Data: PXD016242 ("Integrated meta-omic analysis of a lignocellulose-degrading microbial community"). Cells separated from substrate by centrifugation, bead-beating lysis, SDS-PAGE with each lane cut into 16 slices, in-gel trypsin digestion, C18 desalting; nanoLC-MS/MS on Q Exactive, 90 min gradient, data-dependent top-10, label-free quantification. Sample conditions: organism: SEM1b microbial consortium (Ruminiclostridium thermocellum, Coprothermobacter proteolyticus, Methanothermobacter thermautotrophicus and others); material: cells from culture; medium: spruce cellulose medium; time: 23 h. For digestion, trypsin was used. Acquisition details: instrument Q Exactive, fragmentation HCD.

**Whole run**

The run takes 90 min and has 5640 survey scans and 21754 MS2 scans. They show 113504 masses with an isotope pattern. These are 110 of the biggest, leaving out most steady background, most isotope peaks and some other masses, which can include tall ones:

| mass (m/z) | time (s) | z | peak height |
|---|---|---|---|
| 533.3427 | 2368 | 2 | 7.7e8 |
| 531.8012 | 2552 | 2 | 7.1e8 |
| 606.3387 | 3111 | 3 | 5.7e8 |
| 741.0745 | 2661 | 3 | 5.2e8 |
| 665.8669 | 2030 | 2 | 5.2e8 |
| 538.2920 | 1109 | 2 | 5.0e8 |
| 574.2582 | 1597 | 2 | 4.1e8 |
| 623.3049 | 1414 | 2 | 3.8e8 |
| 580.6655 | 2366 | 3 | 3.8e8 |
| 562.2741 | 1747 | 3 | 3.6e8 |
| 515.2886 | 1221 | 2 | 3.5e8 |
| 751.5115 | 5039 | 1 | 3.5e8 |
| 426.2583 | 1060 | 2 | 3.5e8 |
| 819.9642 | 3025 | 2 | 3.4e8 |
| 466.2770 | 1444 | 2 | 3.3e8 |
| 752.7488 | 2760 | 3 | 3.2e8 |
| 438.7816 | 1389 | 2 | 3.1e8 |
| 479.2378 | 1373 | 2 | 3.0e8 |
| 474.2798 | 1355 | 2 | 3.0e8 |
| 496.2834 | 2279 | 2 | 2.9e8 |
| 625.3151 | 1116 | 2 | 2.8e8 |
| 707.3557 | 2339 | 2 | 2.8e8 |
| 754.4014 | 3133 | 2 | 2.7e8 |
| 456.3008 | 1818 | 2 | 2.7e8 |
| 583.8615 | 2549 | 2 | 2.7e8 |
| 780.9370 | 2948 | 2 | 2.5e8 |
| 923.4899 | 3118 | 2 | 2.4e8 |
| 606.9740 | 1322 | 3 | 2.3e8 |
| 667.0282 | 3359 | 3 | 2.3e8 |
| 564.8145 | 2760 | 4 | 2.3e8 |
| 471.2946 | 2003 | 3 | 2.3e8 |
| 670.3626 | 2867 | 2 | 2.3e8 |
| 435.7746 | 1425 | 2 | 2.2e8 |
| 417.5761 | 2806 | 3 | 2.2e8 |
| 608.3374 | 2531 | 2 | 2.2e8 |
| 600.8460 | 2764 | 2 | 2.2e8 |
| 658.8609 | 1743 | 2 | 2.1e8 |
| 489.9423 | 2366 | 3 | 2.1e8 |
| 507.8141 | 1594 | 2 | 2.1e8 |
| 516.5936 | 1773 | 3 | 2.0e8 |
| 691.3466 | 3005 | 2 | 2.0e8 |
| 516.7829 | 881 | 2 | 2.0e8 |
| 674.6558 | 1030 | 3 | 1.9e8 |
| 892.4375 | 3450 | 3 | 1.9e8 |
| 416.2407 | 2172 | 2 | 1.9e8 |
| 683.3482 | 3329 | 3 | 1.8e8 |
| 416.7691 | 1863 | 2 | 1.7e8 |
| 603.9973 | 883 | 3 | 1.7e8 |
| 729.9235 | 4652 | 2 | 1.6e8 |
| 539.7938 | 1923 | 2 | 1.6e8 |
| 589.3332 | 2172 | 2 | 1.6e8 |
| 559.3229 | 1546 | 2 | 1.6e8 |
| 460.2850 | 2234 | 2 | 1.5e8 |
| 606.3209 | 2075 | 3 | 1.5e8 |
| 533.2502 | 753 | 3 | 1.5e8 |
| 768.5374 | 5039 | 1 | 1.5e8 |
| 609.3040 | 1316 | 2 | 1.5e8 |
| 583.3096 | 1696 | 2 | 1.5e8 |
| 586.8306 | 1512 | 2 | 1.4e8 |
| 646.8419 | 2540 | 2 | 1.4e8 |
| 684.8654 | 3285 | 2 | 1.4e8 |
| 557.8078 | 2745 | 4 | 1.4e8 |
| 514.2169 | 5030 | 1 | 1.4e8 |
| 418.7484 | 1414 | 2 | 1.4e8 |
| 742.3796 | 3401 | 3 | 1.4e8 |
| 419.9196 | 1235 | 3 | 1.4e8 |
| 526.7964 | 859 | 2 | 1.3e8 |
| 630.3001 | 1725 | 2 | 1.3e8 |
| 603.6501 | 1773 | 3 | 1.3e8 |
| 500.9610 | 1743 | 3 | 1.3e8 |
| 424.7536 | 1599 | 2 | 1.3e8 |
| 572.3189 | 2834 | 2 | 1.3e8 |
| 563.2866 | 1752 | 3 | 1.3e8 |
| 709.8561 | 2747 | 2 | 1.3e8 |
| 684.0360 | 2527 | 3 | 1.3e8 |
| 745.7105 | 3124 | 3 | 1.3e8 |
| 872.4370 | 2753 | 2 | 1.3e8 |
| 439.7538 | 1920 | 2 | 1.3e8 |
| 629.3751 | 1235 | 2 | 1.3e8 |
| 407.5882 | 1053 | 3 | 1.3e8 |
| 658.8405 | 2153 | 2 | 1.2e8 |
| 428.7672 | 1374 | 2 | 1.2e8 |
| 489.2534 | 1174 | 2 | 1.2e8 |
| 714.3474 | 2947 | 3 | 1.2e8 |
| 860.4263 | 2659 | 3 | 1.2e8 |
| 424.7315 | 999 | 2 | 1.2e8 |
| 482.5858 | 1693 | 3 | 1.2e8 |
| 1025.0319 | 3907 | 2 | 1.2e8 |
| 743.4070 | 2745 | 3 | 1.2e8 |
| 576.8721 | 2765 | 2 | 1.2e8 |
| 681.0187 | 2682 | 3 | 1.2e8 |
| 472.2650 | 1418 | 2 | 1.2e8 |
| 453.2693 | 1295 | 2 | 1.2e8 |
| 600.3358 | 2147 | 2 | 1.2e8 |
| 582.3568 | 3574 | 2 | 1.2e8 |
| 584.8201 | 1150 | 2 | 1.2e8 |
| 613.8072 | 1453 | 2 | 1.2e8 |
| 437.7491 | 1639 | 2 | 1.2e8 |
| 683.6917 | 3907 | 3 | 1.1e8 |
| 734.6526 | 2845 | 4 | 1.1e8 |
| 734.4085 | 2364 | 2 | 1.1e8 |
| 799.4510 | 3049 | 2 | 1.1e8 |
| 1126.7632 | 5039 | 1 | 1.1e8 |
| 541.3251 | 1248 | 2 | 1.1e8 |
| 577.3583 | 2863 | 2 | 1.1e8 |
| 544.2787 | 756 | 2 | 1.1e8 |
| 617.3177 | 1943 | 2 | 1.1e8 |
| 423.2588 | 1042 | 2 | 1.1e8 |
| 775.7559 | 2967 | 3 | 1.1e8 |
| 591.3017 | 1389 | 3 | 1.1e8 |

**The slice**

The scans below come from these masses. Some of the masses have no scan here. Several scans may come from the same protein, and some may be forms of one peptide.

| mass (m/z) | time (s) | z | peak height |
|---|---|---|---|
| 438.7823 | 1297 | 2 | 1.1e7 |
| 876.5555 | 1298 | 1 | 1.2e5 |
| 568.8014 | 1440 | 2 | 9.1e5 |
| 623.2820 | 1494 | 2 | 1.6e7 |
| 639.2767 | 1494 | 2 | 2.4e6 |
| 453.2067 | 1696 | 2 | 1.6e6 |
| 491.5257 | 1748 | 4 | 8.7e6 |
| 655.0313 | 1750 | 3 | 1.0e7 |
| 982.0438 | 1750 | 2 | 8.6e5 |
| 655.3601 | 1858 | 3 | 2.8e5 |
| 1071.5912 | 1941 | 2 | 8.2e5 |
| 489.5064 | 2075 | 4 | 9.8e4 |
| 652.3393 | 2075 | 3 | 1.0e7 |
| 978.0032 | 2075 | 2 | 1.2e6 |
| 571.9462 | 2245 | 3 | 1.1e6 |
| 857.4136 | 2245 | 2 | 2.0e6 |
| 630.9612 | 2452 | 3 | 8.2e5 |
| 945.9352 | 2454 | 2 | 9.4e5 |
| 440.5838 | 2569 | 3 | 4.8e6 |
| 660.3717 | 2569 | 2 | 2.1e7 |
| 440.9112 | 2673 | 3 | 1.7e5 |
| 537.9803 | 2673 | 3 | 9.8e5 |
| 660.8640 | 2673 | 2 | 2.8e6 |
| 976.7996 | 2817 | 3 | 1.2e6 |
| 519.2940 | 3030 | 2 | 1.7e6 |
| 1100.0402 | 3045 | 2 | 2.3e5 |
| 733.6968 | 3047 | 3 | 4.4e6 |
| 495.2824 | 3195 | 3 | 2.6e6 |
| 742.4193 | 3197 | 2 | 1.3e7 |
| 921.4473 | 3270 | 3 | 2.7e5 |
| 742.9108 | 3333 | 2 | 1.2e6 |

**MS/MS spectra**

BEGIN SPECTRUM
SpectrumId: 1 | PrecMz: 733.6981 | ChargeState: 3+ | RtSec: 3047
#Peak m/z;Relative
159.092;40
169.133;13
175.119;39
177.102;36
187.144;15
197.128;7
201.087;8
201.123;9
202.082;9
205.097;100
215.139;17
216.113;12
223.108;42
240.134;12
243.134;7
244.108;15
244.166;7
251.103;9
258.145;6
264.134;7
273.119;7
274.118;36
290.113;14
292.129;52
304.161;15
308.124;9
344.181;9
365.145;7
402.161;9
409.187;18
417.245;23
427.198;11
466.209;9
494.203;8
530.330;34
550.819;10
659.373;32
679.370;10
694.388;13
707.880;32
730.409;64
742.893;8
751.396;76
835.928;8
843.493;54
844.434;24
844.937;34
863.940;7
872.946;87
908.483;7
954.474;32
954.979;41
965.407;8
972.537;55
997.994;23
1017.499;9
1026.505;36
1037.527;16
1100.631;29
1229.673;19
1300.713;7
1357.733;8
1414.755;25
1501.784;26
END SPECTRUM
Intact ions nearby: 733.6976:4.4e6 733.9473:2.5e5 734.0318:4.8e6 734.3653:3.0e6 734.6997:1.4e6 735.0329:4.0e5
ID: FGSYGWSGGAEKELAEIIER
Assignment confidence: very strong
Protein: Beta-lactamase domain protein (Cthe_1485, A3DFI5, Acetivibrio thermocellus)
Annotated peaks: immonium W (159.09), y1 (175.12), a2 (177.10), internal AE (201.09), internal SGG (202.08), b2 (205.10), internal EL-CO (215.14), internal GW-CO (216.11), internal SY-CO (223.11), internal EK-H2O (240.13), internal EL (243.13), internal GW (244.11), internal SY (251.10), internal EK (258.15), a3 (264.13), internal SGGA (273.12), b3-H2O (274.12), internal GSY-H2O (290.11), b3 (292.13), y2 (304.16), internal GSY (308.12), internal GSYG (365.15), y3 (417.25), b5-H2O (494.20), y4 (530.33), y9^2+ (550.82), y5 (659.37), y12^2+ (679.37), y13^2+ (707.88), y6 (730.41), y14^2+ (751.40), y15-NH3^2+ (835.93), y7 (843.49), y15^2+ (844.43), y15^2+ 13C (844.94), y16-H2O^2+ (863.94), y16^2+ (872.95), y17^2+ (954.47), y17^2+ 13C (954.98), y8 (972.54), y18^2+ (997.99), y19-H2O^2+ (1017.50), y19^2+ (1026.51), y9 (1100.63), y10 (1229.67), y11 (1300.71), y12 (1357.73), y13 (1414.76), y14 (1501.78)

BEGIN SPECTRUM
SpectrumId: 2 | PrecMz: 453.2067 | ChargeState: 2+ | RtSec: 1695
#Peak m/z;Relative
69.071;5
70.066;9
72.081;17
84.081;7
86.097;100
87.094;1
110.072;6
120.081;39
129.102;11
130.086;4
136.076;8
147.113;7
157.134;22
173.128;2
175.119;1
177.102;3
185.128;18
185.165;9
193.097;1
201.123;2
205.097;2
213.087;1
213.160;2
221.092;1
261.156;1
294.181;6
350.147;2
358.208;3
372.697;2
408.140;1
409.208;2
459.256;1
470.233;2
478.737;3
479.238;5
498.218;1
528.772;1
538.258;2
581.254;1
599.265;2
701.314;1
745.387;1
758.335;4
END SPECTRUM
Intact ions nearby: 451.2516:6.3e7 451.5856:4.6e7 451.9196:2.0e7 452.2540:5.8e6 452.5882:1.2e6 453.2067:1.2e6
ID: FGYEDFK
Assignment confidence: very strong
Protein: Carboxynorspermidine decarboxylase (Cst_c17960, L7VQV9, Thermoclostridium stercorarium)
Annotated peaks: immonium K-NH3 (84.08), immonium F (120.08), y1-H2O (129.10), y1-NH3 (130.09), immonium Y (136.08), y1 (147.11), a2 (177.10), b2 (205.10), y2 (294.18), b3-H2O (350.15), internal YED (408.14), y3 (409.21), y5 (701.31), y6 (758.34)

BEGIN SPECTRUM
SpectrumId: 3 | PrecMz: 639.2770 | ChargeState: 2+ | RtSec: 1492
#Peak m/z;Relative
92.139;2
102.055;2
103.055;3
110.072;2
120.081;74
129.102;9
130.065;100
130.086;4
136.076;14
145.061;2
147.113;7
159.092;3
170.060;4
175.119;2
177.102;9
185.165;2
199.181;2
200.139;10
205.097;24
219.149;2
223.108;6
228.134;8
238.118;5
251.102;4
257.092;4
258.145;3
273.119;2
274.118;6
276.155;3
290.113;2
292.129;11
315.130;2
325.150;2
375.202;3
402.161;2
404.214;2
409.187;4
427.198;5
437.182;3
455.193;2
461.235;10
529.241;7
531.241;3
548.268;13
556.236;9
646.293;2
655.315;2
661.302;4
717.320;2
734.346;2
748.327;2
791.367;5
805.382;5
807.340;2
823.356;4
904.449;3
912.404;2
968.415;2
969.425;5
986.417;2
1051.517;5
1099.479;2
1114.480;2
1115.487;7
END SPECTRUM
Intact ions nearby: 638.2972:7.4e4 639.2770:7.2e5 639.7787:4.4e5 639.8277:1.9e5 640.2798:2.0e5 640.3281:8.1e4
ID: FGSYGW[Dioxidation]SGGAEK
Assignment confidence: weak
Protein: Beta-lactamase domain protein (Cthe_1485, A3DFI5, Acetivibrio thermocellus), if the peptide is right
Annotated peaks: immonium E (102.06), immonium F (120.08), y1-H2O (129.10), y1-NH3 (130.09), immonium Y (136.08), internal GS (145.06), y1 (147.11), immonium W (159.09), a2 (177.10), b2 (205.10), internal SY-CO (223.11), internal SY (251.10), y2-H2O (258.15), internal SGGA (273.12), b3-H2O (274.12), y2 (276.16), b3 (292.13), internal GGAE (315.13), y4 (404.21), a4 (427.20), b4-H2O (437.18), b4 (455.19), y5 (461.24), y6-NH3 (531.24), y6 (548.27), y7-H2O (748.33), y8 (823.36), y9-H2O (968.42), y9 (986.42)

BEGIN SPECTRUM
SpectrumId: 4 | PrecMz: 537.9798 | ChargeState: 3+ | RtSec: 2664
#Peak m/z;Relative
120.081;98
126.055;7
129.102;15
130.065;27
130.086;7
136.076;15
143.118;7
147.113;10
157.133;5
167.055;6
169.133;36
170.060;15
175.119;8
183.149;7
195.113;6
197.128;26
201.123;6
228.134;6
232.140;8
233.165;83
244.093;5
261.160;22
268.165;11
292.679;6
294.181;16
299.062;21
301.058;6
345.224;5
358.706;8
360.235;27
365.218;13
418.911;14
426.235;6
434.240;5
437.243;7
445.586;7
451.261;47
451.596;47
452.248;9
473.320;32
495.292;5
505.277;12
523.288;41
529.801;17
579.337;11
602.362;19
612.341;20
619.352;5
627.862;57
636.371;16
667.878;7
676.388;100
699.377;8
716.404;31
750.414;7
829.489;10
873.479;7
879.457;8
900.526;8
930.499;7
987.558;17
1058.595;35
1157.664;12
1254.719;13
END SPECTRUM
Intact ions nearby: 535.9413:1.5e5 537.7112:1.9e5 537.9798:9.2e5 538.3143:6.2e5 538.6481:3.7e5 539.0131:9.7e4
ID: LFPPVASALNELGRK
Assignment confidence: very strong
Protein: Beta-lactamase domain protein (Cthe_1485, A3DFI5, Acetivibrio thermocellus)
Annotated peaks: immonium F (120.08), y1-H2O (129.10), y1-NH3 (130.09), y1 (147.11), internal PV-CO (169.13), internal PP (195.11), internal PV (197.13), internal LN (228.13), a2 (233.17), internal NE (244.09), b2 (261.16), internal PVA (268.17), y5-H2O^2+ (292.68), internal PPV (294.18), y6^2+ (358.71), y3 (360.24), internal PPVA (365.22), y12^3+ (418.91), internal PVASA (426.24), y13^3+ (451.26), y13^3+ 13C (451.60), internal PPVAS (452.25), y4 (473.32), internal PPVASA (523.29), y10^2+ (529.80), y11^2+ (579.34), y5 (602.36), y12-NH3^2+ (619.35), y12^2+ (627.86), y13-NH3^2+ (667.88), y13^2+ (676.39), y6-NH3 (699.38), y6 (716.40), y7 (829.49), y8 (900.53), y9 (987.56), y10 (1058.60), y11 (1157.66), y12 (1254.72)

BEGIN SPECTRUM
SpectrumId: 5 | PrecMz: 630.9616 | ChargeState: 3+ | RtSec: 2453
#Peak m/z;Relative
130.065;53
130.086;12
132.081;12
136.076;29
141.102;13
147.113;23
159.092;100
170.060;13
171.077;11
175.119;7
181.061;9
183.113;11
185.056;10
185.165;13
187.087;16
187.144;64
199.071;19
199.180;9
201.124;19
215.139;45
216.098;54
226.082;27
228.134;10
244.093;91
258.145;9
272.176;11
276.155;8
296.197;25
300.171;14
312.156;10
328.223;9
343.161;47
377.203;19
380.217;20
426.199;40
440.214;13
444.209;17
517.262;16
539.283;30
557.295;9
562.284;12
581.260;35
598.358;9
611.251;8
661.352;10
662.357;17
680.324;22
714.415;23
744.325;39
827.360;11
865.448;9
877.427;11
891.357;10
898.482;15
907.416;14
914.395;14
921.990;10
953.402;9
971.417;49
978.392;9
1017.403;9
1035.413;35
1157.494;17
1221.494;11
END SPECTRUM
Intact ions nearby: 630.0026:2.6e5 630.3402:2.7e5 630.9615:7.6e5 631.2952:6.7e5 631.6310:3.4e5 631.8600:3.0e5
ID: NEVTILWGSM[Oxidation]YGM[Oxidation]TEK
Assignment confidence: very strong
Protein: Beta-lactamase domain protein (Cthe_1485, A3DFI5, Acetivibrio thermocellus)
Annotated peaks: y1-NH3 (130.09), immonium Y (136.08), y1 (147.11), immonium W (159.09), internal VT-H2O (183.11), internal TI-CO (187.14), internal VT (201.12), internal TI (215.14), a2 (216.10), b2-H2O (226.08), b2 (244.09), y2-H2O (258.15), internal LW-CO (272.18), y2 (276.16), internal LW (300.17), internal TIL (328.22), b3 (343.16), y3 (377.20), b4-H2O (426.20), b4 (444.21), y5-CH4SO (517.26), b5-H2O (539.28), b5 (557.30), y5 (581.26), y10^2+ (611.25), y6-CH4SO (680.32), y6 (744.33), y7-CH4SO (827.36), y7 (891.36), y8-CH4SO (914.40), y9-CH4SO (971.42), y8 (978.39), y9-H2O (1017.40), y9 (1035.41), y10-CH4SO (1157.49), y10 (1221.49)

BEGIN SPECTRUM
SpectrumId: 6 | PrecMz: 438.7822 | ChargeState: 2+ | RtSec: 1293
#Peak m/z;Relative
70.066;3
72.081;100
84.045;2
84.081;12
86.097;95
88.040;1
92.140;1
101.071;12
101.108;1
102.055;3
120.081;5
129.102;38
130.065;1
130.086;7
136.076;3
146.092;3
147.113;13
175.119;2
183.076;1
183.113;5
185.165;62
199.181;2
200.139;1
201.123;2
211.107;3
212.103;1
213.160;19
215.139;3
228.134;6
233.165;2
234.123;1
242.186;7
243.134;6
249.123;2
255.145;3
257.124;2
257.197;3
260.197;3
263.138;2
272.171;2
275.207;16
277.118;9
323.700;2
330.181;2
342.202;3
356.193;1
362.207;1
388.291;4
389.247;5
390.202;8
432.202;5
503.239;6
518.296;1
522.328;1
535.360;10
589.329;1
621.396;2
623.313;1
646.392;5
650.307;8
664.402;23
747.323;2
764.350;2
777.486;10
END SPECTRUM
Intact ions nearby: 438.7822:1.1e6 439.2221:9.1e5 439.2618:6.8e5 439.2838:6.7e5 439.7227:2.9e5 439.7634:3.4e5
ID: VLEFIKK
Assignment confidence: very strong
Protein: Beta-lactamase domain protein (Cthe_1485, A3DFI5, Acetivibrio thermocellus)
Annotated peaks: immonium V (72.08), immonium E-H2O (84.05), immonium K-NH3 (84.08), immonium L/I (86.10), immonium K (101.11), immonium E (102.06), immonium F (120.08), y1-H2O (129.10), y1-NH3 (130.09), y1 (147.11), a2 (185.17), b2 (213.16), internal LE-CO (215.14), internal IK (242.19), internal LE (243.13), internal EF-CO (249.12), y2-H2O (257.20), y2 (275.21), internal EF (277.12), y5-H2O^2+ (323.70), b3 (342.20), y3 (388.29), y6^2+ (389.25), internal LEF (390.20), internal EFIK (518.30), y4 (535.36), y5-H2O (646.39), y5 (664.40), y6 (777.49)

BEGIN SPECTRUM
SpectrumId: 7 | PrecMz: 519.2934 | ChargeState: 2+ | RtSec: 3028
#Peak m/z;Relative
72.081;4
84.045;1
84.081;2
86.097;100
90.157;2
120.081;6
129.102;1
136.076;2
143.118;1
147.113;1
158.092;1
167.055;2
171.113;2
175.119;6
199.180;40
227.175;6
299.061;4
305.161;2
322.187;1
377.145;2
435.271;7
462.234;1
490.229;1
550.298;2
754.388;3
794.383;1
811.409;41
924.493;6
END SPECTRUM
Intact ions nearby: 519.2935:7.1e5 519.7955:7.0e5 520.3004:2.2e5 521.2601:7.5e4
ID: IIGGFDLFR
Assignment confidence: very strong
Protein: AAA ATPase (Cthe_2418, A3DI41, Acetivibrio thermocellus)
Annotated peaks: immonium L/I (86.10), immonium F (120.08), internal IG-CO (143.12), y1-NH3 (158.09), internal IG (171.11), y1 (175.12), a2 (199.18), b2 (227.18), y2-NH3 (305.16), y2 (322.19), internal GGFD (377.15), y3 (435.27), y4 (550.30), y6 (754.39), y7-NH3 (794.38), y7 (811.41), y8 (924.49)

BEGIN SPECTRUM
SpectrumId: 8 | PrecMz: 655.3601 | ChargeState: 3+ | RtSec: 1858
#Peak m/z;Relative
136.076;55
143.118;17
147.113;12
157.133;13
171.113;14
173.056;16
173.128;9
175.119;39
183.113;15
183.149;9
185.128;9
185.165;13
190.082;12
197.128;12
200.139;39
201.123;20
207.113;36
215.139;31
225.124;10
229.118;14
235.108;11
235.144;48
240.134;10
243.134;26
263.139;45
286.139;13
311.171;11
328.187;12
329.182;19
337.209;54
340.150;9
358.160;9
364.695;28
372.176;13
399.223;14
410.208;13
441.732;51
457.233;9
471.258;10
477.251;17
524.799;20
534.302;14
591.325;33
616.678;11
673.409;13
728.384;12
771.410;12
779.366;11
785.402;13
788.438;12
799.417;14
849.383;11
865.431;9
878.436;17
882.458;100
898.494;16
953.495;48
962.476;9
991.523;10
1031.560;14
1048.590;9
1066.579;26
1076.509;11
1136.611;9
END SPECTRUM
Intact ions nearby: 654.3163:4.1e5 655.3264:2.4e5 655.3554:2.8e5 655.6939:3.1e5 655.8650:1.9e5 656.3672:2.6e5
ID: AKELEIN[Deamidated]VIAPGHGPVYR
Assignment confidence: strong
Protein: Beta-lactamase domain protein (Cthe_1485, A3DFI5, Acetivibrio thermocellus)
Annotated peaks: immonium Y (136.08), internal IA-CO (157.13), y1 (175.12), b2-NH3 (183.11), internal IA (185.13), internal PV (197.13), b2 (200.14), internal IN[Deamidated]-CO (201.12), internal EL-CO (215.14), internal EL-H2O (225.12), internal IN[Deamidated] (229.12), internal VY-CO (235.14), internal EL (243.13), internal VY (263.14), b3-H2O (311.17), internal IN[Deamidated]V (328.19), b3 (329.18), internal EIN[Deamidated]-H2O (340.15), internal EIN[Deamidated] (358.16), y6^2+ (364.70), internal ELE (372.18), internal N[Deamidated]VIA (399.22), y8^2+ (441.73), internal EIN[Deamidated]V (457.23), y9^2+ (477.25), y4 (534.30), y5 (591.33), y6 (728.38), y7 (785.40), b7 (799.42), y8-NH3 (865.43), y8 (882.46), b8 (898.49), y9 (953.50), y10 (1066.58)

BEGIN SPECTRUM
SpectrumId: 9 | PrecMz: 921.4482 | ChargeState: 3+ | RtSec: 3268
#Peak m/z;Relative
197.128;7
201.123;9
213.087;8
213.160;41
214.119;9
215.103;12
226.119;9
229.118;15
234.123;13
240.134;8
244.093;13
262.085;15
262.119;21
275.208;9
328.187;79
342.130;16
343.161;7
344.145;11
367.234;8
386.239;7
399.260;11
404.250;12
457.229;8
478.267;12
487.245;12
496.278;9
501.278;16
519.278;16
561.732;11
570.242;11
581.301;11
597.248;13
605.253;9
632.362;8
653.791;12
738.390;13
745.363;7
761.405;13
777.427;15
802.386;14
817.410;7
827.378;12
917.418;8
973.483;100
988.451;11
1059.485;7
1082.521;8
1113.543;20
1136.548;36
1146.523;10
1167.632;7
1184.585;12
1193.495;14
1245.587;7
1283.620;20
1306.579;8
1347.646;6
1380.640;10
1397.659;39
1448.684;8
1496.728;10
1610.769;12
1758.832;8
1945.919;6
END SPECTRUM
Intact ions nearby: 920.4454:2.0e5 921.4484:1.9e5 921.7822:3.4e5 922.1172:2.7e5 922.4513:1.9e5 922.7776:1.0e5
ID: VLDVENFSTFNVNFYPDEIDEKK
Assignment confidence: very strong
Protein: AAA ATPase (Cthe_2418, A3DI41, Acetivibrio thermocellus)
Annotated peaks: internal LD-CO (201.12), internal PD (213.09), b2 (213.16), internal NV (214.12), internal DV (215.10), internal LD (229.12), internal NF-CO (234.12), internal EN (244.09), internal NF (262.12), y2 (275.21), b3 (328.19), internal PDE (342.13), internal VEN (343.16), internal DVE (344.15), y3-H2O (386.24), y3 (404.25), internal LDVE (457.23), y8^2+ (487.25), y4 (519.28), internal PDEID (570.24), y5 (632.36), y6 (761.41), b7 (817.41), y8 (973.48), y9 (1136.55), y10 (1283.62), y11-NH3 (1380.64), y11 (1397.66), y12 (1496.73), y13 (1610.77), y16 (1945.92)

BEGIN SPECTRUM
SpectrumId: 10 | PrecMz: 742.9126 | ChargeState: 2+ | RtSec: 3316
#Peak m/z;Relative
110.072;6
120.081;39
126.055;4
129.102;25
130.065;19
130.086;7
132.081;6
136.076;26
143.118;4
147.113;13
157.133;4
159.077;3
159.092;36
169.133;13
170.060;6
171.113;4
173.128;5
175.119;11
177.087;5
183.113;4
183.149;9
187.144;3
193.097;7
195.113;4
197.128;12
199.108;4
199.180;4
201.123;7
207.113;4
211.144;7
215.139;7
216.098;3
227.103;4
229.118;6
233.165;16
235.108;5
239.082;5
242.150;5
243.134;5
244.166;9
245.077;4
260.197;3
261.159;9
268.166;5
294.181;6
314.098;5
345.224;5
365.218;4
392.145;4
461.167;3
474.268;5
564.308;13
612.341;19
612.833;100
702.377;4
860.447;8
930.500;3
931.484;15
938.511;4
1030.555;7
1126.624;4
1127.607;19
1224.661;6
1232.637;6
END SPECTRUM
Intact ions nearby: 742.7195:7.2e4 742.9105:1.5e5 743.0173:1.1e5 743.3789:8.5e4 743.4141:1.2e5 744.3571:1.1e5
Compared with scan 4, this peptide measures about 127.11 Da lighter. Recurring here: scan 4's b2. Moved by the same mass: scan 4's y7 to 702.38 (y6 here), y9 to 860.45 (y8 here), y10 to 931.48 (y9 here), y11 to 1030.56 (y10 here), y12 to 1127.61 (y11 here).
ID: LFPPVASALN[Deamidated]ELGR
Assignment confidence: very strong
Protein: Beta-lactamase domain protein (Cthe_1485, A3DFI5, Acetivibrio thermocellus)
Annotated peaks: immonium F (120.08), internal VA-CO (143.12), internal AS (159.08), internal PV-CO (169.13), internal VA (171.11), y1 (175.12), internal PP (195.11), internal PV (197.13), internal LN[Deamidated]-CO (201.12), internal EL-CO (215.14), internal LN[Deamidated] (229.12), a2 (233.17), internal EL (243.13), internal N[Deamidated]E (245.08), b2 (261.16), internal PVA (268.17), internal PPV (294.18), y3 (345.22), internal PPVA (365.22), y4 (474.27), y11^2+ (564.31), y12^2+ (612.83), y6 (702.38), y8 (860.45), y9 (931.48), y10 (1030.56), y11 (1127.61), y12 (1224.66)

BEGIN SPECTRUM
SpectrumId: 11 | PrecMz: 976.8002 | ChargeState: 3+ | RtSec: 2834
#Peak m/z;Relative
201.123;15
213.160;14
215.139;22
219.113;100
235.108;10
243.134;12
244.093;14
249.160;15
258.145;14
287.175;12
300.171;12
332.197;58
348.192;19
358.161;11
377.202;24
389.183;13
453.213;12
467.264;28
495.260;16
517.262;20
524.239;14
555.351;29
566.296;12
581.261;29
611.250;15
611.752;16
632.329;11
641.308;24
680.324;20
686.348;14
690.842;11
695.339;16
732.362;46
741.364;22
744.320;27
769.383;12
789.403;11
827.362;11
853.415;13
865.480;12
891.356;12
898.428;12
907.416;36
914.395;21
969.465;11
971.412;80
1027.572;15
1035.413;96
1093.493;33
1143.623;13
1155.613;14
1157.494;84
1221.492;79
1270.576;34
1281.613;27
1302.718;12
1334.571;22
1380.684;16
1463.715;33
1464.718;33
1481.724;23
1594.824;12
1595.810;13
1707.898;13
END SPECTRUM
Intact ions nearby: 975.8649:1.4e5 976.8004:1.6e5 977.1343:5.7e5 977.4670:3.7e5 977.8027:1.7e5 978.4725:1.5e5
Against scan 5, the neutral mass is about 1037.52 Da heavier. The peaks in common include scan 5's y3, y5, y6, y7, y9, y10 and y10^2+. Moved by the same mass: that scan's b2 to 1281.61 (b12 here), b3 to 1380.68 (b13 here), b4 to 1481.72 (b14 here), b5 to 1594.82 (b15 here).
ID: FALYAEGTGKNEVTILWGSM[Oxidation]YGM[Oxidation]TEK
Assignment confidence: very strong
Protein: Beta-lactamase domain protein (Cthe_1485, A3DFI5, Acetivibrio thermocellus)
Annotated peaks: internal VT (201.12), internal TI (215.14), b2 (219.11), internal YA (235.11), internal NE (244.09), y2-H2O (258.15), internal LW (300.17), b3 (332.20), internal ALY (348.19), y3 (377.20), a4 (467.26), b4 (495.26), y5-CH4SO (517.26), y4 (524.24), b5 (566.30), y5 (581.26), y10^2+ (611.25), y10^2+ 13C (611.75), b12^2+ (641.31), y6-CH4SO (680.32), b13^2+ (690.84), b6 (695.34), b14-H2O^2+ (732.36), b14^2+ (741.36), y6 (744.32), b15-NH3^2+ (789.40), y7-CH4SO (827.36), b8 (853.42), y7 (891.36), y8-CH4SO (914.40), y9-CH4SO (971.41), y9 (1035.41), y10-CH4SO (1157.49), y10 (1221.49), y11-CH4SO (1270.58), b12 (1281.61), y11 (1334.57), b13 (1380.68), b14-H2O (1463.72), b14-H2O 13C (1464.72), b14 (1481.72), b15 (1594.82), b16 (1707.90)

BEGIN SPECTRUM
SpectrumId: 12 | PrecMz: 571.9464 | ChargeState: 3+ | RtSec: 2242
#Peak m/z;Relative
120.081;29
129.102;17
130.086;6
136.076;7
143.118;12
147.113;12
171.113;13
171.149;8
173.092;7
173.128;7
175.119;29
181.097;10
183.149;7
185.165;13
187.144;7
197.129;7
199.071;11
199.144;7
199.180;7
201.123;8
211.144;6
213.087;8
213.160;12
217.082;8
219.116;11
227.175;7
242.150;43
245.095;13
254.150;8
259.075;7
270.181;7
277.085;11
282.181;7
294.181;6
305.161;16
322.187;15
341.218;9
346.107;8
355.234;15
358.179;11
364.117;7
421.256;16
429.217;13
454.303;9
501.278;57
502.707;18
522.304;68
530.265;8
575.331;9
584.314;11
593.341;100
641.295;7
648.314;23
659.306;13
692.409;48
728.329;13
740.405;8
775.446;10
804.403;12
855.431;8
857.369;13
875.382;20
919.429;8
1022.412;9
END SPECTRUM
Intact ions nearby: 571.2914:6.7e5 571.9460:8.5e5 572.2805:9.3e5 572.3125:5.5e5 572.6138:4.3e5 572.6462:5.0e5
ID: M[Oxidation]PLATESEM[Oxidation]VATVFR
Assignment confidence: very strong
Protein: Beta-lactamase domain protein (Cthe_1485, A3DFI5, Acetivibrio thermocellus)
Annotated peaks: immonium F (120.08), internal VA-CO (143.12), internal VA (171.11), internal AT (173.09), internal TV-CO (173.13), y1 (175.12), b2-CH4SO (181.10), internal PL-CO (183.15), internal ES-H2O (199.07), internal TV (201.12), internal PL (211.14), internal ES (217.08), b2 (245.10), internal EM[Oxidation]-H2O (259.08), internal EM[Oxidation] (277.09), internal PLA (282.18), b3-CH4SO (294.18), y2-NH3 (305.16), y2 (322.19), internal SEM[Oxidation]-H2O (346.11), b3 (358.18), internal SEM[Oxidation] (364.12), y3 (421.26), b4 (429.22), y4 (522.30), b5 (530.27), y5-H2O (575.33), y5 (593.34), b6-H2O (641.30), b6 (659.31), y6 (692.41), b7-H2O (728.33), y7-CH4SO (775.45), b8-H2O (857.37), b8 (875.38), b9 (1022.41)

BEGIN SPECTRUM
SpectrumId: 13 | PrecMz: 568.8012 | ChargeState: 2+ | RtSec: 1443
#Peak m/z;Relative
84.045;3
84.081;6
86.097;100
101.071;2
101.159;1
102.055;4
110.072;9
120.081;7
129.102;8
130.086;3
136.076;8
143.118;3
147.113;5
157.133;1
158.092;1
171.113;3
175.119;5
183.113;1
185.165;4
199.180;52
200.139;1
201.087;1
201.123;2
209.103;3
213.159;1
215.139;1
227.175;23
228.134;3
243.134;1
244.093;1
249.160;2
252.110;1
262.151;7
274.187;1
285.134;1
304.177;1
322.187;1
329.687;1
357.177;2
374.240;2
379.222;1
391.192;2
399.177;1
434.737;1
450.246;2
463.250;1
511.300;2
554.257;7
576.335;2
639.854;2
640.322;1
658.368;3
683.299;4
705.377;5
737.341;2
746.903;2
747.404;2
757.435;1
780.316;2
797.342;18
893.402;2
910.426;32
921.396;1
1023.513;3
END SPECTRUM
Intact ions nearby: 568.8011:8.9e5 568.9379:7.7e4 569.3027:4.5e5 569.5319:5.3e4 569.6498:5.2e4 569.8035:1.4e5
ID: IIINEYESR
Assignment confidence: very strong
Protein: AAA ATPase (Cthe_2418, A3DI41, Acetivibrio thermocellus)
Annotated peaks: immonium E-H2O (84.05), immonium L/I (86.10), immonium E (102.06), immonium Y (136.08), y1-NH3 (158.09), y1 (175.12), a2 (199.18), internal IN-CO (200.14), b2 (227.18), internal IN (228.13), internal NE (244.09), y2 (262.15), internal INE (357.18), y3 (391.19), y6^2+ (399.18), y4 (554.26), y5 (683.30), y6-NH3 (780.32), y6 (797.34), y7-NH3 (893.40), y7 (910.43), y8 (1023.51)

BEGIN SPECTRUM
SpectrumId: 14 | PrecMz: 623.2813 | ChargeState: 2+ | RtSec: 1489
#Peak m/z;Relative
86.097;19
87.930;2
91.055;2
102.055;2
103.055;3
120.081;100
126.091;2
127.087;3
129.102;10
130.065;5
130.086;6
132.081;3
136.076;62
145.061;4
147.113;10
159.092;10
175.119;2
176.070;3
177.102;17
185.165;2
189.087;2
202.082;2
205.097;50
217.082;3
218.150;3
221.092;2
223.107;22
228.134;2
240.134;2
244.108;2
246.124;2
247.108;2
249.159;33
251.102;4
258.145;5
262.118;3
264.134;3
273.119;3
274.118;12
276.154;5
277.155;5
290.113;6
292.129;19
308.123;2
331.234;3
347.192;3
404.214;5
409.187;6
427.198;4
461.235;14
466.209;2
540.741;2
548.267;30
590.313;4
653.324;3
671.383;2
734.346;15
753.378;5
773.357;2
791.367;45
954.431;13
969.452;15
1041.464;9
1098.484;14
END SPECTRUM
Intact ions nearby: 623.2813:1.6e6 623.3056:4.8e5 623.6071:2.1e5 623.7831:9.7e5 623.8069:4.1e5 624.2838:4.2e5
Against scan 1, this peptide measures about 953.52 Da lighter. Recurring here: that scan's b2 and b3. Shifted by that mass: scan 1's y10 to 276.15 (y2 here), y11 to 347.19 (y3 here), y12 to 404.21 (y4 here), y13 to 461.24 (y5 here), y14 to 548.27 (y6 here).
ID: FGSYGWSGGAEK
Assignment confidence: very strong
Protein: Beta-lactamase domain protein (Cthe_1485, A3DFI5, Acetivibrio thermocellus)
Annotated peaks: immonium E (102.06), immonium F (120.08), y1-H2O (129.10), y1-NH3 (130.09), immonium Y (136.08), internal GS (145.06), y1 (147.11), immonium W (159.09), a2 (177.10), internal SGG (202.08), b2 (205.10), internal YG (221.09), internal SY-CO (223.11), internal GW (244.11), internal SY (251.10), y2-H2O (258.15), a3 (264.13), internal SGGA (273.12), b3-H2O (274.12), y2 (276.15), internal GSY-H2O (290.11), b3 (292.13), internal GSY (308.12), y3 (347.19), y4 (404.21), y5 (461.24), y11-H2O^2+ (540.74), y6 (548.27), y7 (734.35), y8-H2O (773.36), y8 (791.37), y9 (954.43), y10 (1041.46), y11 (1098.48)
Another precursor seems to contribute: YISEYGSDLAK, charge 2, m/z 623.30; its peaks: y2 (218.15), b2 (277.16), y3 (331.23), y6 (590.31), y7 (753.38), y9 (969.45)

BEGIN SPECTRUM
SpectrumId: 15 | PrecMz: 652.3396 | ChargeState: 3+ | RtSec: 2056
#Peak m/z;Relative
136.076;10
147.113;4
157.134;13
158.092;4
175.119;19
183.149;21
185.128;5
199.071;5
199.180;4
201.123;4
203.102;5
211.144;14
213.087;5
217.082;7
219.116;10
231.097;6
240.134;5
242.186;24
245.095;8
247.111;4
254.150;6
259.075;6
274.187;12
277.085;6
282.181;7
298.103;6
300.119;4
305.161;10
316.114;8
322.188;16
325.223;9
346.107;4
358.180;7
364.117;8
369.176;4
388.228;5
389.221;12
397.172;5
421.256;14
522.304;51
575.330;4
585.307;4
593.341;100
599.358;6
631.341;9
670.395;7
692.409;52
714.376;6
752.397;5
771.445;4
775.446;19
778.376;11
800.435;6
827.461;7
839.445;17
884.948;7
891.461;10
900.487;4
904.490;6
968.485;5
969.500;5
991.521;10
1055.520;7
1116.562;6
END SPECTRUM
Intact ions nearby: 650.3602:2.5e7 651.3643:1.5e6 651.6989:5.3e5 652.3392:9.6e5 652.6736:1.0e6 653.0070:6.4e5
Compared with scan 12, this peptide measures about 241.18 Da heavier. The peaks in common include that scan's y1, y2, y3, y4, y5 and y6. Shifted by that mass: scan 12's b3 to 599.36 (b5 here), b4 to 670.40 (b6 here), b5 to 771.45 (b7 here), b6 to 900.49 (b8 here), b8 to 1116.56 (b10 here).
ID: LKM[Oxidation]PLATESEM[Oxidation]VATVFR
Assignment confidence: very strong
Protein: Beta-lactamase domain protein (Cthe_1485, A3DFI5, Acetivibrio thermocellus)
Annotated peaks: internal LA-CO (157.13), y1-NH3 (158.09), y1 (175.12), internal PL-CO (183.15), internal LA (185.13), internal ES-H2O (199.07), internal TV (201.12), internal TE-CO (203.10), internal PL (211.14), internal TE-H2O (213.09), internal ES (217.08), internal M[Oxidation]V-CO (219.12), internal TE (231.10), b2 (242.19), internal M[Oxidation]P (245.10), internal M[Oxidation]V (247.11), internal EM[Oxidation]-H2O (259.08), internal EM[Oxidation] (277.09), internal PLA (282.18), y2-NH3 (305.16), y2 (322.19), b3-CH4SO (325.22), internal SEM[Oxidation]-H2O (346.11), internal M[Oxidation]PL (358.18), internal SEM[Oxidation] (364.12), b3 (389.22), y3 (421.26), y4 (522.30), y5-H2O (575.33), y5 (593.34), b5 (599.36), b6 (670.40), y6 (692.41), b7 (771.45), y7-CH4SO (775.45), y7 (839.45), b8 (900.49), y8-CH4SO (904.49), y8 (968.49), b9-H2O (969.50), y9-CH4SO (991.52), y9 (1055.52), b10 (1116.56)

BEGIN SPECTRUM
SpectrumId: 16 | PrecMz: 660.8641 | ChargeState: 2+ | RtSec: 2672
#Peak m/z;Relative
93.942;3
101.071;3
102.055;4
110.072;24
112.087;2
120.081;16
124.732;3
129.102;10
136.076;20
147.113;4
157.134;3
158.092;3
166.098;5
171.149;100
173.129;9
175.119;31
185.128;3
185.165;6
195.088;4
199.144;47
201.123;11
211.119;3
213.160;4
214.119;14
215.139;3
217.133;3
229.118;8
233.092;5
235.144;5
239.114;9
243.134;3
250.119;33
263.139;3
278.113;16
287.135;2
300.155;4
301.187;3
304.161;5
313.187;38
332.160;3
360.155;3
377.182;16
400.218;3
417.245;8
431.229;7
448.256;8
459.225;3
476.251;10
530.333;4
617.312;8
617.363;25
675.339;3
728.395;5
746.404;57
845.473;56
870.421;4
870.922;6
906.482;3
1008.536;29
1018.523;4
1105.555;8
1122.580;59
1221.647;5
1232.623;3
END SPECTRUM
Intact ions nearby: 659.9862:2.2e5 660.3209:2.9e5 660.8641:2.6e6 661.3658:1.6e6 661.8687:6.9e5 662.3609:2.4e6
ID: VVNYVESILQ[Deamidated]R
Assignment confidence: very strong
Protein: Beta-lactamase domain protein (Cthe_1485, A3DFI5, Acetivibrio thermocellus)
Annotated peaks: immonium E (102.06), immonium R-NH3 (112.09), immonium Y (136.08), y1-NH3 (158.09), a2 (171.15), internal SI-CO (173.13), y1 (175.12), b2 (199.14), internal SI (201.12), internal VN (214.12), internal LQ[Deamidated]-CO (215.14), internal VE (229.12), internal YV-CO (235.14), internal LQ[Deamidated] (243.13), internal NY-CO (250.12), internal YV (263.14), internal NY (278.11), y2-NH3 (287.14), y2 (304.16), b3 (313.19), internal VNY (377.18), y3-NH3 (400.22), y3 (417.25), a4 (448.26), b4-NH3 (459.23), b4 (476.25), y4 (530.33), y5 (617.36), y6-H2O (728.40), y6 (746.40), y7 (845.47), y8 (1008.54), y9-NH3 (1105.56), y9 (1122.58), y10 (1221.65)

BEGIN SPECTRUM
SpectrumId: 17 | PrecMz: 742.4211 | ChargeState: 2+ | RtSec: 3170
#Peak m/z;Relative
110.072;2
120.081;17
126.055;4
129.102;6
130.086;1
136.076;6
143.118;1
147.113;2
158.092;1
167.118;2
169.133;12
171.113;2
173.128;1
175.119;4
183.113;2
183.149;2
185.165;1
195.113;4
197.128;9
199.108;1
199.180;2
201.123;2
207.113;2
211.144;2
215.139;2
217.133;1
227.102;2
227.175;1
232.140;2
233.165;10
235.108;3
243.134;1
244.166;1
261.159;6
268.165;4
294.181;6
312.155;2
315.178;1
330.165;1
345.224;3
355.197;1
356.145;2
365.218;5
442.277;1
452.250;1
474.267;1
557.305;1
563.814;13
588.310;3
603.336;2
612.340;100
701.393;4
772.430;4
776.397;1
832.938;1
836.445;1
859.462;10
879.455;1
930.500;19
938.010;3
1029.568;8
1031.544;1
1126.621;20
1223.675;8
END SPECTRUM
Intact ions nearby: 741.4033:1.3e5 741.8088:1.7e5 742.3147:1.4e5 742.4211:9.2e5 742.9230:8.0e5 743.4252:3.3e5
Compared with scan 10, the neutral mass is about 0.98 Da lighter. Recurring here: that scan's b2, y1, y3 and y4. Shifted by that mass: that scan's y6 to 701.39, y8 to 859.46, y9 to 930.50, y10 to 1029.57, y11 to 1126.62.
ID: LFPPVASALNELGR
Assignment confidence: very strong
Protein: Beta-lactamase domain protein (Cthe_1485, A3DFI5, Acetivibrio thermocellus)
Annotated peaks: immonium F (120.08), internal VA-CO (143.12), y1-NH3 (158.09), internal PP-CO (167.12), internal PV-CO (169.13), internal VA (171.11), y1 (175.12), internal PP (195.11), internal PV (197.13), internal EL-CO (215.14), y2 (232.14), a2 (233.17), internal EL (243.13), b2 (261.16), internal PVA (268.17), internal PPV (294.18), y3 (345.22), internal PVAS (355.20), internal PPVA (365.22), internal PPVAS (452.25), y4 (474.27), y11^2+ (563.81), y5 (588.31), y12-H2O^2+ (603.34), y12^2+ (612.34), y6 (701.39), y7 (772.43), y8 (859.46), y9 (930.50), y10 (1029.57), y11 (1126.62), y12 (1223.68)

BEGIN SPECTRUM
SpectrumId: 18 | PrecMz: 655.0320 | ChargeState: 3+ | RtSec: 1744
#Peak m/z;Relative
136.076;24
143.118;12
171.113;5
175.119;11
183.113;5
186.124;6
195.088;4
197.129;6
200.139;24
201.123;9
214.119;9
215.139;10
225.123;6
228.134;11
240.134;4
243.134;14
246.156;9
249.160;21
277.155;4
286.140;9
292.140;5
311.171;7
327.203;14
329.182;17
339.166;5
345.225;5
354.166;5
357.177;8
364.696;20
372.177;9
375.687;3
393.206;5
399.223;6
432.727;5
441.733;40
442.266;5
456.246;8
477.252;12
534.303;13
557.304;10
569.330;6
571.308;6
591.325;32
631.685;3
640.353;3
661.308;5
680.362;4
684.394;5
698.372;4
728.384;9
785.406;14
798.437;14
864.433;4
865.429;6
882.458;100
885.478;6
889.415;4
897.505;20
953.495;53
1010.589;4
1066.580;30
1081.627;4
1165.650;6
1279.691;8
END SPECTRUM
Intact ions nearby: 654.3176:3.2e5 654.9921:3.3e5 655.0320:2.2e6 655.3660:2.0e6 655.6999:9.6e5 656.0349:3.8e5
Relative to scan 8, this peptide measures about 0.98 Da lighter. Recurring here: scan 8's y6, y6^2+, y7, y8, y8^2+, y9, y9^2+ and y10. Shifted by that mass: scan 8's b7 to 798.44, b8 to 897.51.
ID: AKELEINVIAPGHGPVYR
Assignment confidence: very strong
Protein: Beta-lactamase domain protein (Cthe_1485, A3DFI5, Acetivibrio thermocellus)
Annotated peaks: immonium Y (136.08), y1 (175.12), b2-NH3 (183.11), internal NV-CO (186.12), internal GH (195.09), internal PV (197.13), b2 (200.14), internal NV (214.12), internal EL-CO (215.14), internal EL-H2O (225.12), internal IN (228.13), internal EL (243.13), b5-H2O^2+ (277.16), internal PGH (292.14), b3-H2O (311.17), internal INV (327.20), b3 (329.18), internal EIN-H2O (339.17), internal ELE-H2O (354.17), internal EIN (357.18), y6^2+ (364.70), internal ELE (372.18), y7^2+ (393.21), y8^2+ (441.73), b4 (442.27), internal EINV (456.25), y9^2+ (477.25), y4 (534.30), b5 (571.31), y5 (591.33), y12^2+ (640.35), b6 (684.39), y6 (728.38), y7 (785.41), b7 (798.44), y8-NH3 (865.43), y8 (882.46), b8 (897.51), y9 (953.50), b9 (1010.59), y10 (1066.58), b10 (1081.63), y11 (1165.65), y12 (1279.69)

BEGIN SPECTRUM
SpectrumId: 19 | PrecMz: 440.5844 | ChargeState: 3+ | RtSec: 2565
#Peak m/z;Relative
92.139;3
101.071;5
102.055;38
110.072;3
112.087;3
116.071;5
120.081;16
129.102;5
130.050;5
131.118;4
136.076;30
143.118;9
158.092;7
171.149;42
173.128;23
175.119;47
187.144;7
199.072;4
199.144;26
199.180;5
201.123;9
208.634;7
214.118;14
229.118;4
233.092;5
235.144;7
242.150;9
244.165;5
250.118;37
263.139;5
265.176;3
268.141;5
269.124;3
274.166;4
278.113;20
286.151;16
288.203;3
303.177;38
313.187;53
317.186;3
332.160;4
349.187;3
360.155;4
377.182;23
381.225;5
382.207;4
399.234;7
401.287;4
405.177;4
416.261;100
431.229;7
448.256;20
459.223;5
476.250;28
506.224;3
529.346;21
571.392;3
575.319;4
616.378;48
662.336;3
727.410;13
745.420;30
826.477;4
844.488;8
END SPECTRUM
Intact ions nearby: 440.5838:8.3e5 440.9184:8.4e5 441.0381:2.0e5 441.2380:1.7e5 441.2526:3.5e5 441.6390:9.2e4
Compared with scan 16, the neutral mass is about 0.98 Da lighter. Shared peaks include scan 16's b2, b3, b4 and y1. Moved by the same mass: that scan's y2 to 303.18, y3 to 416.26, y4 to 529.35, y5 to 616.38, y6 to 745.42.
ID: VVNYVESILQR
Assignment confidence: very strong
Protein: Beta-lactamase domain protein (Cthe_1485, A3DFI5, Acetivibrio thermocellus)
Annotated peaks: immonium Q (101.07), immonium E (102.06), immonium R-NH3 (112.09), immonium Y (136.08), y1-NH3 (158.09), a2 (171.15), internal SI-CO (173.13), y1 (175.12), b2 (199.14), internal SI (201.12), y3^2+ (208.63), internal VN (214.12), internal VE (229.12), internal YV-CO (235.14), internal LQ (242.15), internal NY-CO (250.12), internal YV (263.14), y4^2+ (265.18), internal NY (278.11), y2-NH3 (286.15), y2 (303.18), b3 (313.19), internal VNY (377.18), y3-NH3 (399.23), y3 (416.26), a4 (448.26), b4-NH3 (459.22), b4 (476.25), internal NYVE (506.22), y4 (529.35), b5 (575.32), y5 (616.38), y6-H2O (727.41), y6 (745.42), y7-H2O (826.48), y7 (844.49)

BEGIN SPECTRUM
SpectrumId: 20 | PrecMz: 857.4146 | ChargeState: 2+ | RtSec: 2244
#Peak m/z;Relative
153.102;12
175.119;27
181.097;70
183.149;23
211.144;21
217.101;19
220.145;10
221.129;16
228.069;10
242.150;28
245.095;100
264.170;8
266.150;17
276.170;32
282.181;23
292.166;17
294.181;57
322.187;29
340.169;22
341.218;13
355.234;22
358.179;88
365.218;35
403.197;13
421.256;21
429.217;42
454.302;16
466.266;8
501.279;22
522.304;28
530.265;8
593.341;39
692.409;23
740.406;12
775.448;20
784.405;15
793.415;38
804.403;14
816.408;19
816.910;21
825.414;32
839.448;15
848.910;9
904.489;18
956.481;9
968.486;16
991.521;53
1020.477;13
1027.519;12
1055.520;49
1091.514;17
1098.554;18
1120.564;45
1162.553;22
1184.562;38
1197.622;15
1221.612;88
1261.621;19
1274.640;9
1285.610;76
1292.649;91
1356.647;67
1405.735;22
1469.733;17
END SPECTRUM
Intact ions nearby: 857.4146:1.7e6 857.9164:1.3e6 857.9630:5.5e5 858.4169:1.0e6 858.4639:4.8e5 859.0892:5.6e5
The same neutral mass as scan 12, at another charge and at about the same time. Recurring here: scan 12's b4, b5, y1, y2, y3, y4, y5 and y6.
ID: M[Oxidation]PLATESEM[Oxidation]VATVFR
Assignment confidence: very strong
Protein: Beta-lactamase domain protein (Cthe_1485, A3DFI5, Acetivibrio thermocellus)
Annotated peaks: y1 (175.12), b2-CH4SO (181.10), internal PL-CO (183.15), internal PL (211.14), a2 (217.10), b2 (245.10), internal PLA (282.18), b3-CH4SO (294.18), y2 (322.19), b3-H2O (340.17), b3 (358.18), b4-CH4SO (365.22), y3 (421.26), b4 (429.22), b5-CH4SO (466.27), y4 (522.30), b5 (530.27), y5 (593.34), y6 (692.41), y7-CH4SO (775.45), p-CH4SO^2+ (825.41), y7 (839.45), y8-CH4SO (904.49), y8 (968.49), y9-CH4SO (991.52), y9 (1055.52), y10-CH4SO (1120.56), y10 (1184.56), y11-CH4SO (1221.61), y11 (1285.61), y12-CH4SO (1292.65), y12 (1356.65), y13-CH4SO (1405.74), y13 (1469.73)

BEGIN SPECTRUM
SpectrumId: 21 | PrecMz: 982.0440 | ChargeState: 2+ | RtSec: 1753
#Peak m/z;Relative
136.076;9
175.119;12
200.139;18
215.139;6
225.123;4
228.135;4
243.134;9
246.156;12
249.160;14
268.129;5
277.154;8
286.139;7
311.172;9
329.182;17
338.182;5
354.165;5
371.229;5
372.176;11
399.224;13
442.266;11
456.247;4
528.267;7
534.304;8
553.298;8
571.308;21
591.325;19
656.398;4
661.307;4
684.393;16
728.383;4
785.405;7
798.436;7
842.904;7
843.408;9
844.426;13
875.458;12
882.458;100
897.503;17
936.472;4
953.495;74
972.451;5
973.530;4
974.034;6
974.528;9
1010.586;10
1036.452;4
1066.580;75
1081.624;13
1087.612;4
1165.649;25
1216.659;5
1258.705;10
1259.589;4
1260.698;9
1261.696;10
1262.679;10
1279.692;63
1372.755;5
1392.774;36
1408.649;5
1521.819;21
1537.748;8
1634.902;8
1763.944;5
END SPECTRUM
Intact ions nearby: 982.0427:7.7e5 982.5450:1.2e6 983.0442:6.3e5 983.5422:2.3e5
Same neutral mass as scan 18, in a different charge state and at about the same time. The peaks in common include that scan's y5, y6, y7, y8, y9, y10, y11 and y12.
ID: AKELEINVIAPGHGPVYR
Assignment confidence: very strong
Protein: Beta-lactamase domain protein (Cthe_1485, A3DFI5, Acetivibrio thermocellus)
Annotated peaks: immonium Y (136.08), y1 (175.12), b2 (200.14), internal EL-CO (215.14), internal EL-H2O (225.12), internal IN (228.14), internal EL (243.13), b3-H2O (311.17), b3 (329.18), y2 (338.18), internal ELE-H2O (354.17), internal KEL (371.23), internal ELE (372.18), b4 (442.27), internal EINV (456.25), y4 (534.30), b5-H2O (553.30), b5 (571.31), y5 (591.33), a6 (656.40), b6 (684.39), y6 (728.38), y7 (785.41), b7 (798.44), y8 (882.46), b8 (897.50), y9-NH3 (936.47), y9 (953.50), p-NH3^2+ (973.53), p-NH3^2+ 13C (974.03), p-NH3^2+ 13C2 (974.53), b9 (1010.59), y10 (1066.58), b10 (1081.62), y11 (1165.65), y12 (1279.69), b13 (1372.76), y13 (1392.77), y14 (1521.82), y15 (1634.90), y16 (1763.94)

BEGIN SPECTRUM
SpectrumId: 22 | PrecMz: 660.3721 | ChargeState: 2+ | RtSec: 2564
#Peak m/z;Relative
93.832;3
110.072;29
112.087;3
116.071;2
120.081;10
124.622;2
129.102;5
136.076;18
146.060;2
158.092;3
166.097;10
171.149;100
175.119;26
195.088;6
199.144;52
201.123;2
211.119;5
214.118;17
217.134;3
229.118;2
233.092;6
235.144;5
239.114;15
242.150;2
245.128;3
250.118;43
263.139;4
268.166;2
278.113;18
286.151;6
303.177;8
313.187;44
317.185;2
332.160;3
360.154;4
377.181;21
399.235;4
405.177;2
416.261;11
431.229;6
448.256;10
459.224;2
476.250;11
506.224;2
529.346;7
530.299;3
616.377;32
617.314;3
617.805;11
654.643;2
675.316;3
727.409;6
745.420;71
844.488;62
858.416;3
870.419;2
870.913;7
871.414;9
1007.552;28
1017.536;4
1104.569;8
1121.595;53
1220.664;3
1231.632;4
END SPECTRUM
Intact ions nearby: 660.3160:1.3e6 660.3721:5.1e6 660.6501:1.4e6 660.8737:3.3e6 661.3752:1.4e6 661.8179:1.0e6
The same neutral mass as scan 19, at another charge and at about the same time. Shared peaks include scan 19's b4, y1, y2, y3, y4, y5, y6 and y7.
ID: VVNYVESILQR
Assignment confidence: very strong
Protein: Beta-lactamase domain protein (Cthe_1485, A3DFI5, Acetivibrio thermocellus)
Annotated peaks: immonium R-NH3 (112.09), immonium Y (136.08), y1-NH3 (158.09), a2 (171.15), y1 (175.12), b2 (199.14), internal SI (201.12), internal VN (214.12), internal VE (229.12), internal YV-CO (235.14), internal LQ (242.15), internal NY-CO (250.12), internal YV (263.14), internal NY (278.11), y2-NH3 (286.15), y2 (303.18), b3 (313.19), internal VNY (377.18), y3-NH3 (399.24), y3 (416.26), a4 (448.26), b4-NH3 (459.22), b4 (476.25), internal NYVE (506.22), y4 (529.35), y5 (616.38), y6-H2O (727.41), y6 (745.42), y7 (844.49), y8 (1007.55), y9-NH3 (1104.57), y9 (1121.60), y10 (1220.66)

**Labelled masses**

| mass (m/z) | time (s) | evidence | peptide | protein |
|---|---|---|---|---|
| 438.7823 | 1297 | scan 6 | VLEFIKK | Beta-lactamase domain protein (A3DFI5) |
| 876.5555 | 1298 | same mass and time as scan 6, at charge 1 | VLEFIKK | Beta-lactamase domain protein (A3DFI5) |
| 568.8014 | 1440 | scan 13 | IIINEYESR | AAA ATPase (A3DI41) |
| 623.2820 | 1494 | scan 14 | FGSYGWSGGAEK | Beta-lactamase domain protein (A3DFI5) |
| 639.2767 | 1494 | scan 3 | FGSYGW[Dioxidation]SGGAEK (uncertain) | Beta-lactamase domain protein (A3DFI5), if the peptide is right |
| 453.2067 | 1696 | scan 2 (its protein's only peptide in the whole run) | FGYEDFK | Carboxynorspermidine decarboxylase (L7VQV9) (rests on one peptide) |
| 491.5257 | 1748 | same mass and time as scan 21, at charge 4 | AKELEINVIAPGHGPVYR | Beta-lactamase domain protein (A3DFI5) |
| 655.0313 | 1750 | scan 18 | AKELEINVIAPGHGPVYR | Beta-lactamase domain protein (A3DFI5) |
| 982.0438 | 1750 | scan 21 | AKELEINVIAPGHGPVYR | Beta-lactamase domain protein (A3DFI5) |
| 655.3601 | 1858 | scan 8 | AKELEIN[Deamidated]VIAPGHGPVYR | Beta-lactamase domain protein (A3DFI5) |
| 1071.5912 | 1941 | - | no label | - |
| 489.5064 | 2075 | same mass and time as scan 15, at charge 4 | LKM[Oxidation]PLATESEM[Oxidation]VATVFR | Beta-lactamase domain protein (A3DFI5) |
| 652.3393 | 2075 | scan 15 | LKM[Oxidation]PLATESEM[Oxidation]VATVFR | Beta-lactamase domain protein (A3DFI5) |
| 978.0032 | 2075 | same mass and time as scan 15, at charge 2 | LKM[Oxidation]PLATESEM[Oxidation]VATVFR | Beta-lactamase domain protein (A3DFI5) |
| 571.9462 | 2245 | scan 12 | M[Oxidation]PLATESEM[Oxidation]VATVFR | Beta-lactamase domain protein (A3DFI5) |
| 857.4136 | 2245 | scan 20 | M[Oxidation]PLATESEM[Oxidation]VATVFR | Beta-lactamase domain protein (A3DFI5) |
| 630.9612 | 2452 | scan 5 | NEVTILWGSM[Oxidation]YGM[Oxidation]TEK | Beta-lactamase domain protein (A3DFI5) |
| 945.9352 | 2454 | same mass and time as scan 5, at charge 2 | NEVTILWGSM[Oxidation]YGM[Oxidation]TEK | Beta-lactamase domain protein (A3DFI5) |
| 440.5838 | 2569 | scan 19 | VVNYVESILQR | Beta-lactamase domain protein (A3DFI5) |
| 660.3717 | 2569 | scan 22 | VVNYVESILQR | Beta-lactamase domain protein (A3DFI5) |
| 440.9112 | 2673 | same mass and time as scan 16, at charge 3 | VVNYVESILQ[Deamidated]R | Beta-lactamase domain protein (A3DFI5) |
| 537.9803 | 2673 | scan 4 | LFPPVASALNELGRK | Beta-lactamase domain protein (A3DFI5) |
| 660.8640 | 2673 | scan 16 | VVNYVESILQ[Deamidated]R | Beta-lactamase domain protein (A3DFI5) |
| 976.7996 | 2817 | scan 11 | FALYAEGTGKNEVTILWGSM[Oxidation]YGM[Oxidation]TEK | Beta-lactamase domain protein (A3DFI5) |
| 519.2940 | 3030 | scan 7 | IIGGFDLFR | AAA ATPase (A3DI41) |
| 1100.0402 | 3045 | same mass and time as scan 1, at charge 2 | FGSYGWSGGAEKELAEIIER | Beta-lactamase domain protein (A3DFI5) |
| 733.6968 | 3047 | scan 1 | FGSYGWSGGAEKELAEIIER | Beta-lactamase domain protein (A3DFI5) |
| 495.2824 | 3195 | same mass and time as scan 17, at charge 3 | LFPPVASALNELGR | Beta-lactamase domain protein (A3DFI5) |
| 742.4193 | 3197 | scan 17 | LFPPVASALNELGR | Beta-lactamase domain protein (A3DFI5) |
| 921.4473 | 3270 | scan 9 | VLDVENFSTFNVNFYPDEIDEKK | AAA ATPase (A3DI41) |
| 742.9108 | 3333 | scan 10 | LFPPVASALN[Deamidated]ELGR | Beta-lactamase domain protein (A3DFI5) |

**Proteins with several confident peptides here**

- Scans 1, 4, 5, 6, 8, 10, 11, 12, 14, 15, 16, 17, 18, 19, 20, 21 and 22: 11 peptides of Beta-lactamase domain protein (Cthe_1485, A3DFI5, Acetivibrio thermocellus). These scans cover residues 227-244, 257-293, 301-317, 332-346, 356-375 and 404-410 of its 417 residues. Scan 3 may belong here too.
- Scans 7, 9 and 13: 3 peptides of AAA ATPase (Cthe_2418, A3DI41, Acetivibrio thermocellus). These scans cover residues 8-16, 138-160 and 319-327 of its 347 residues.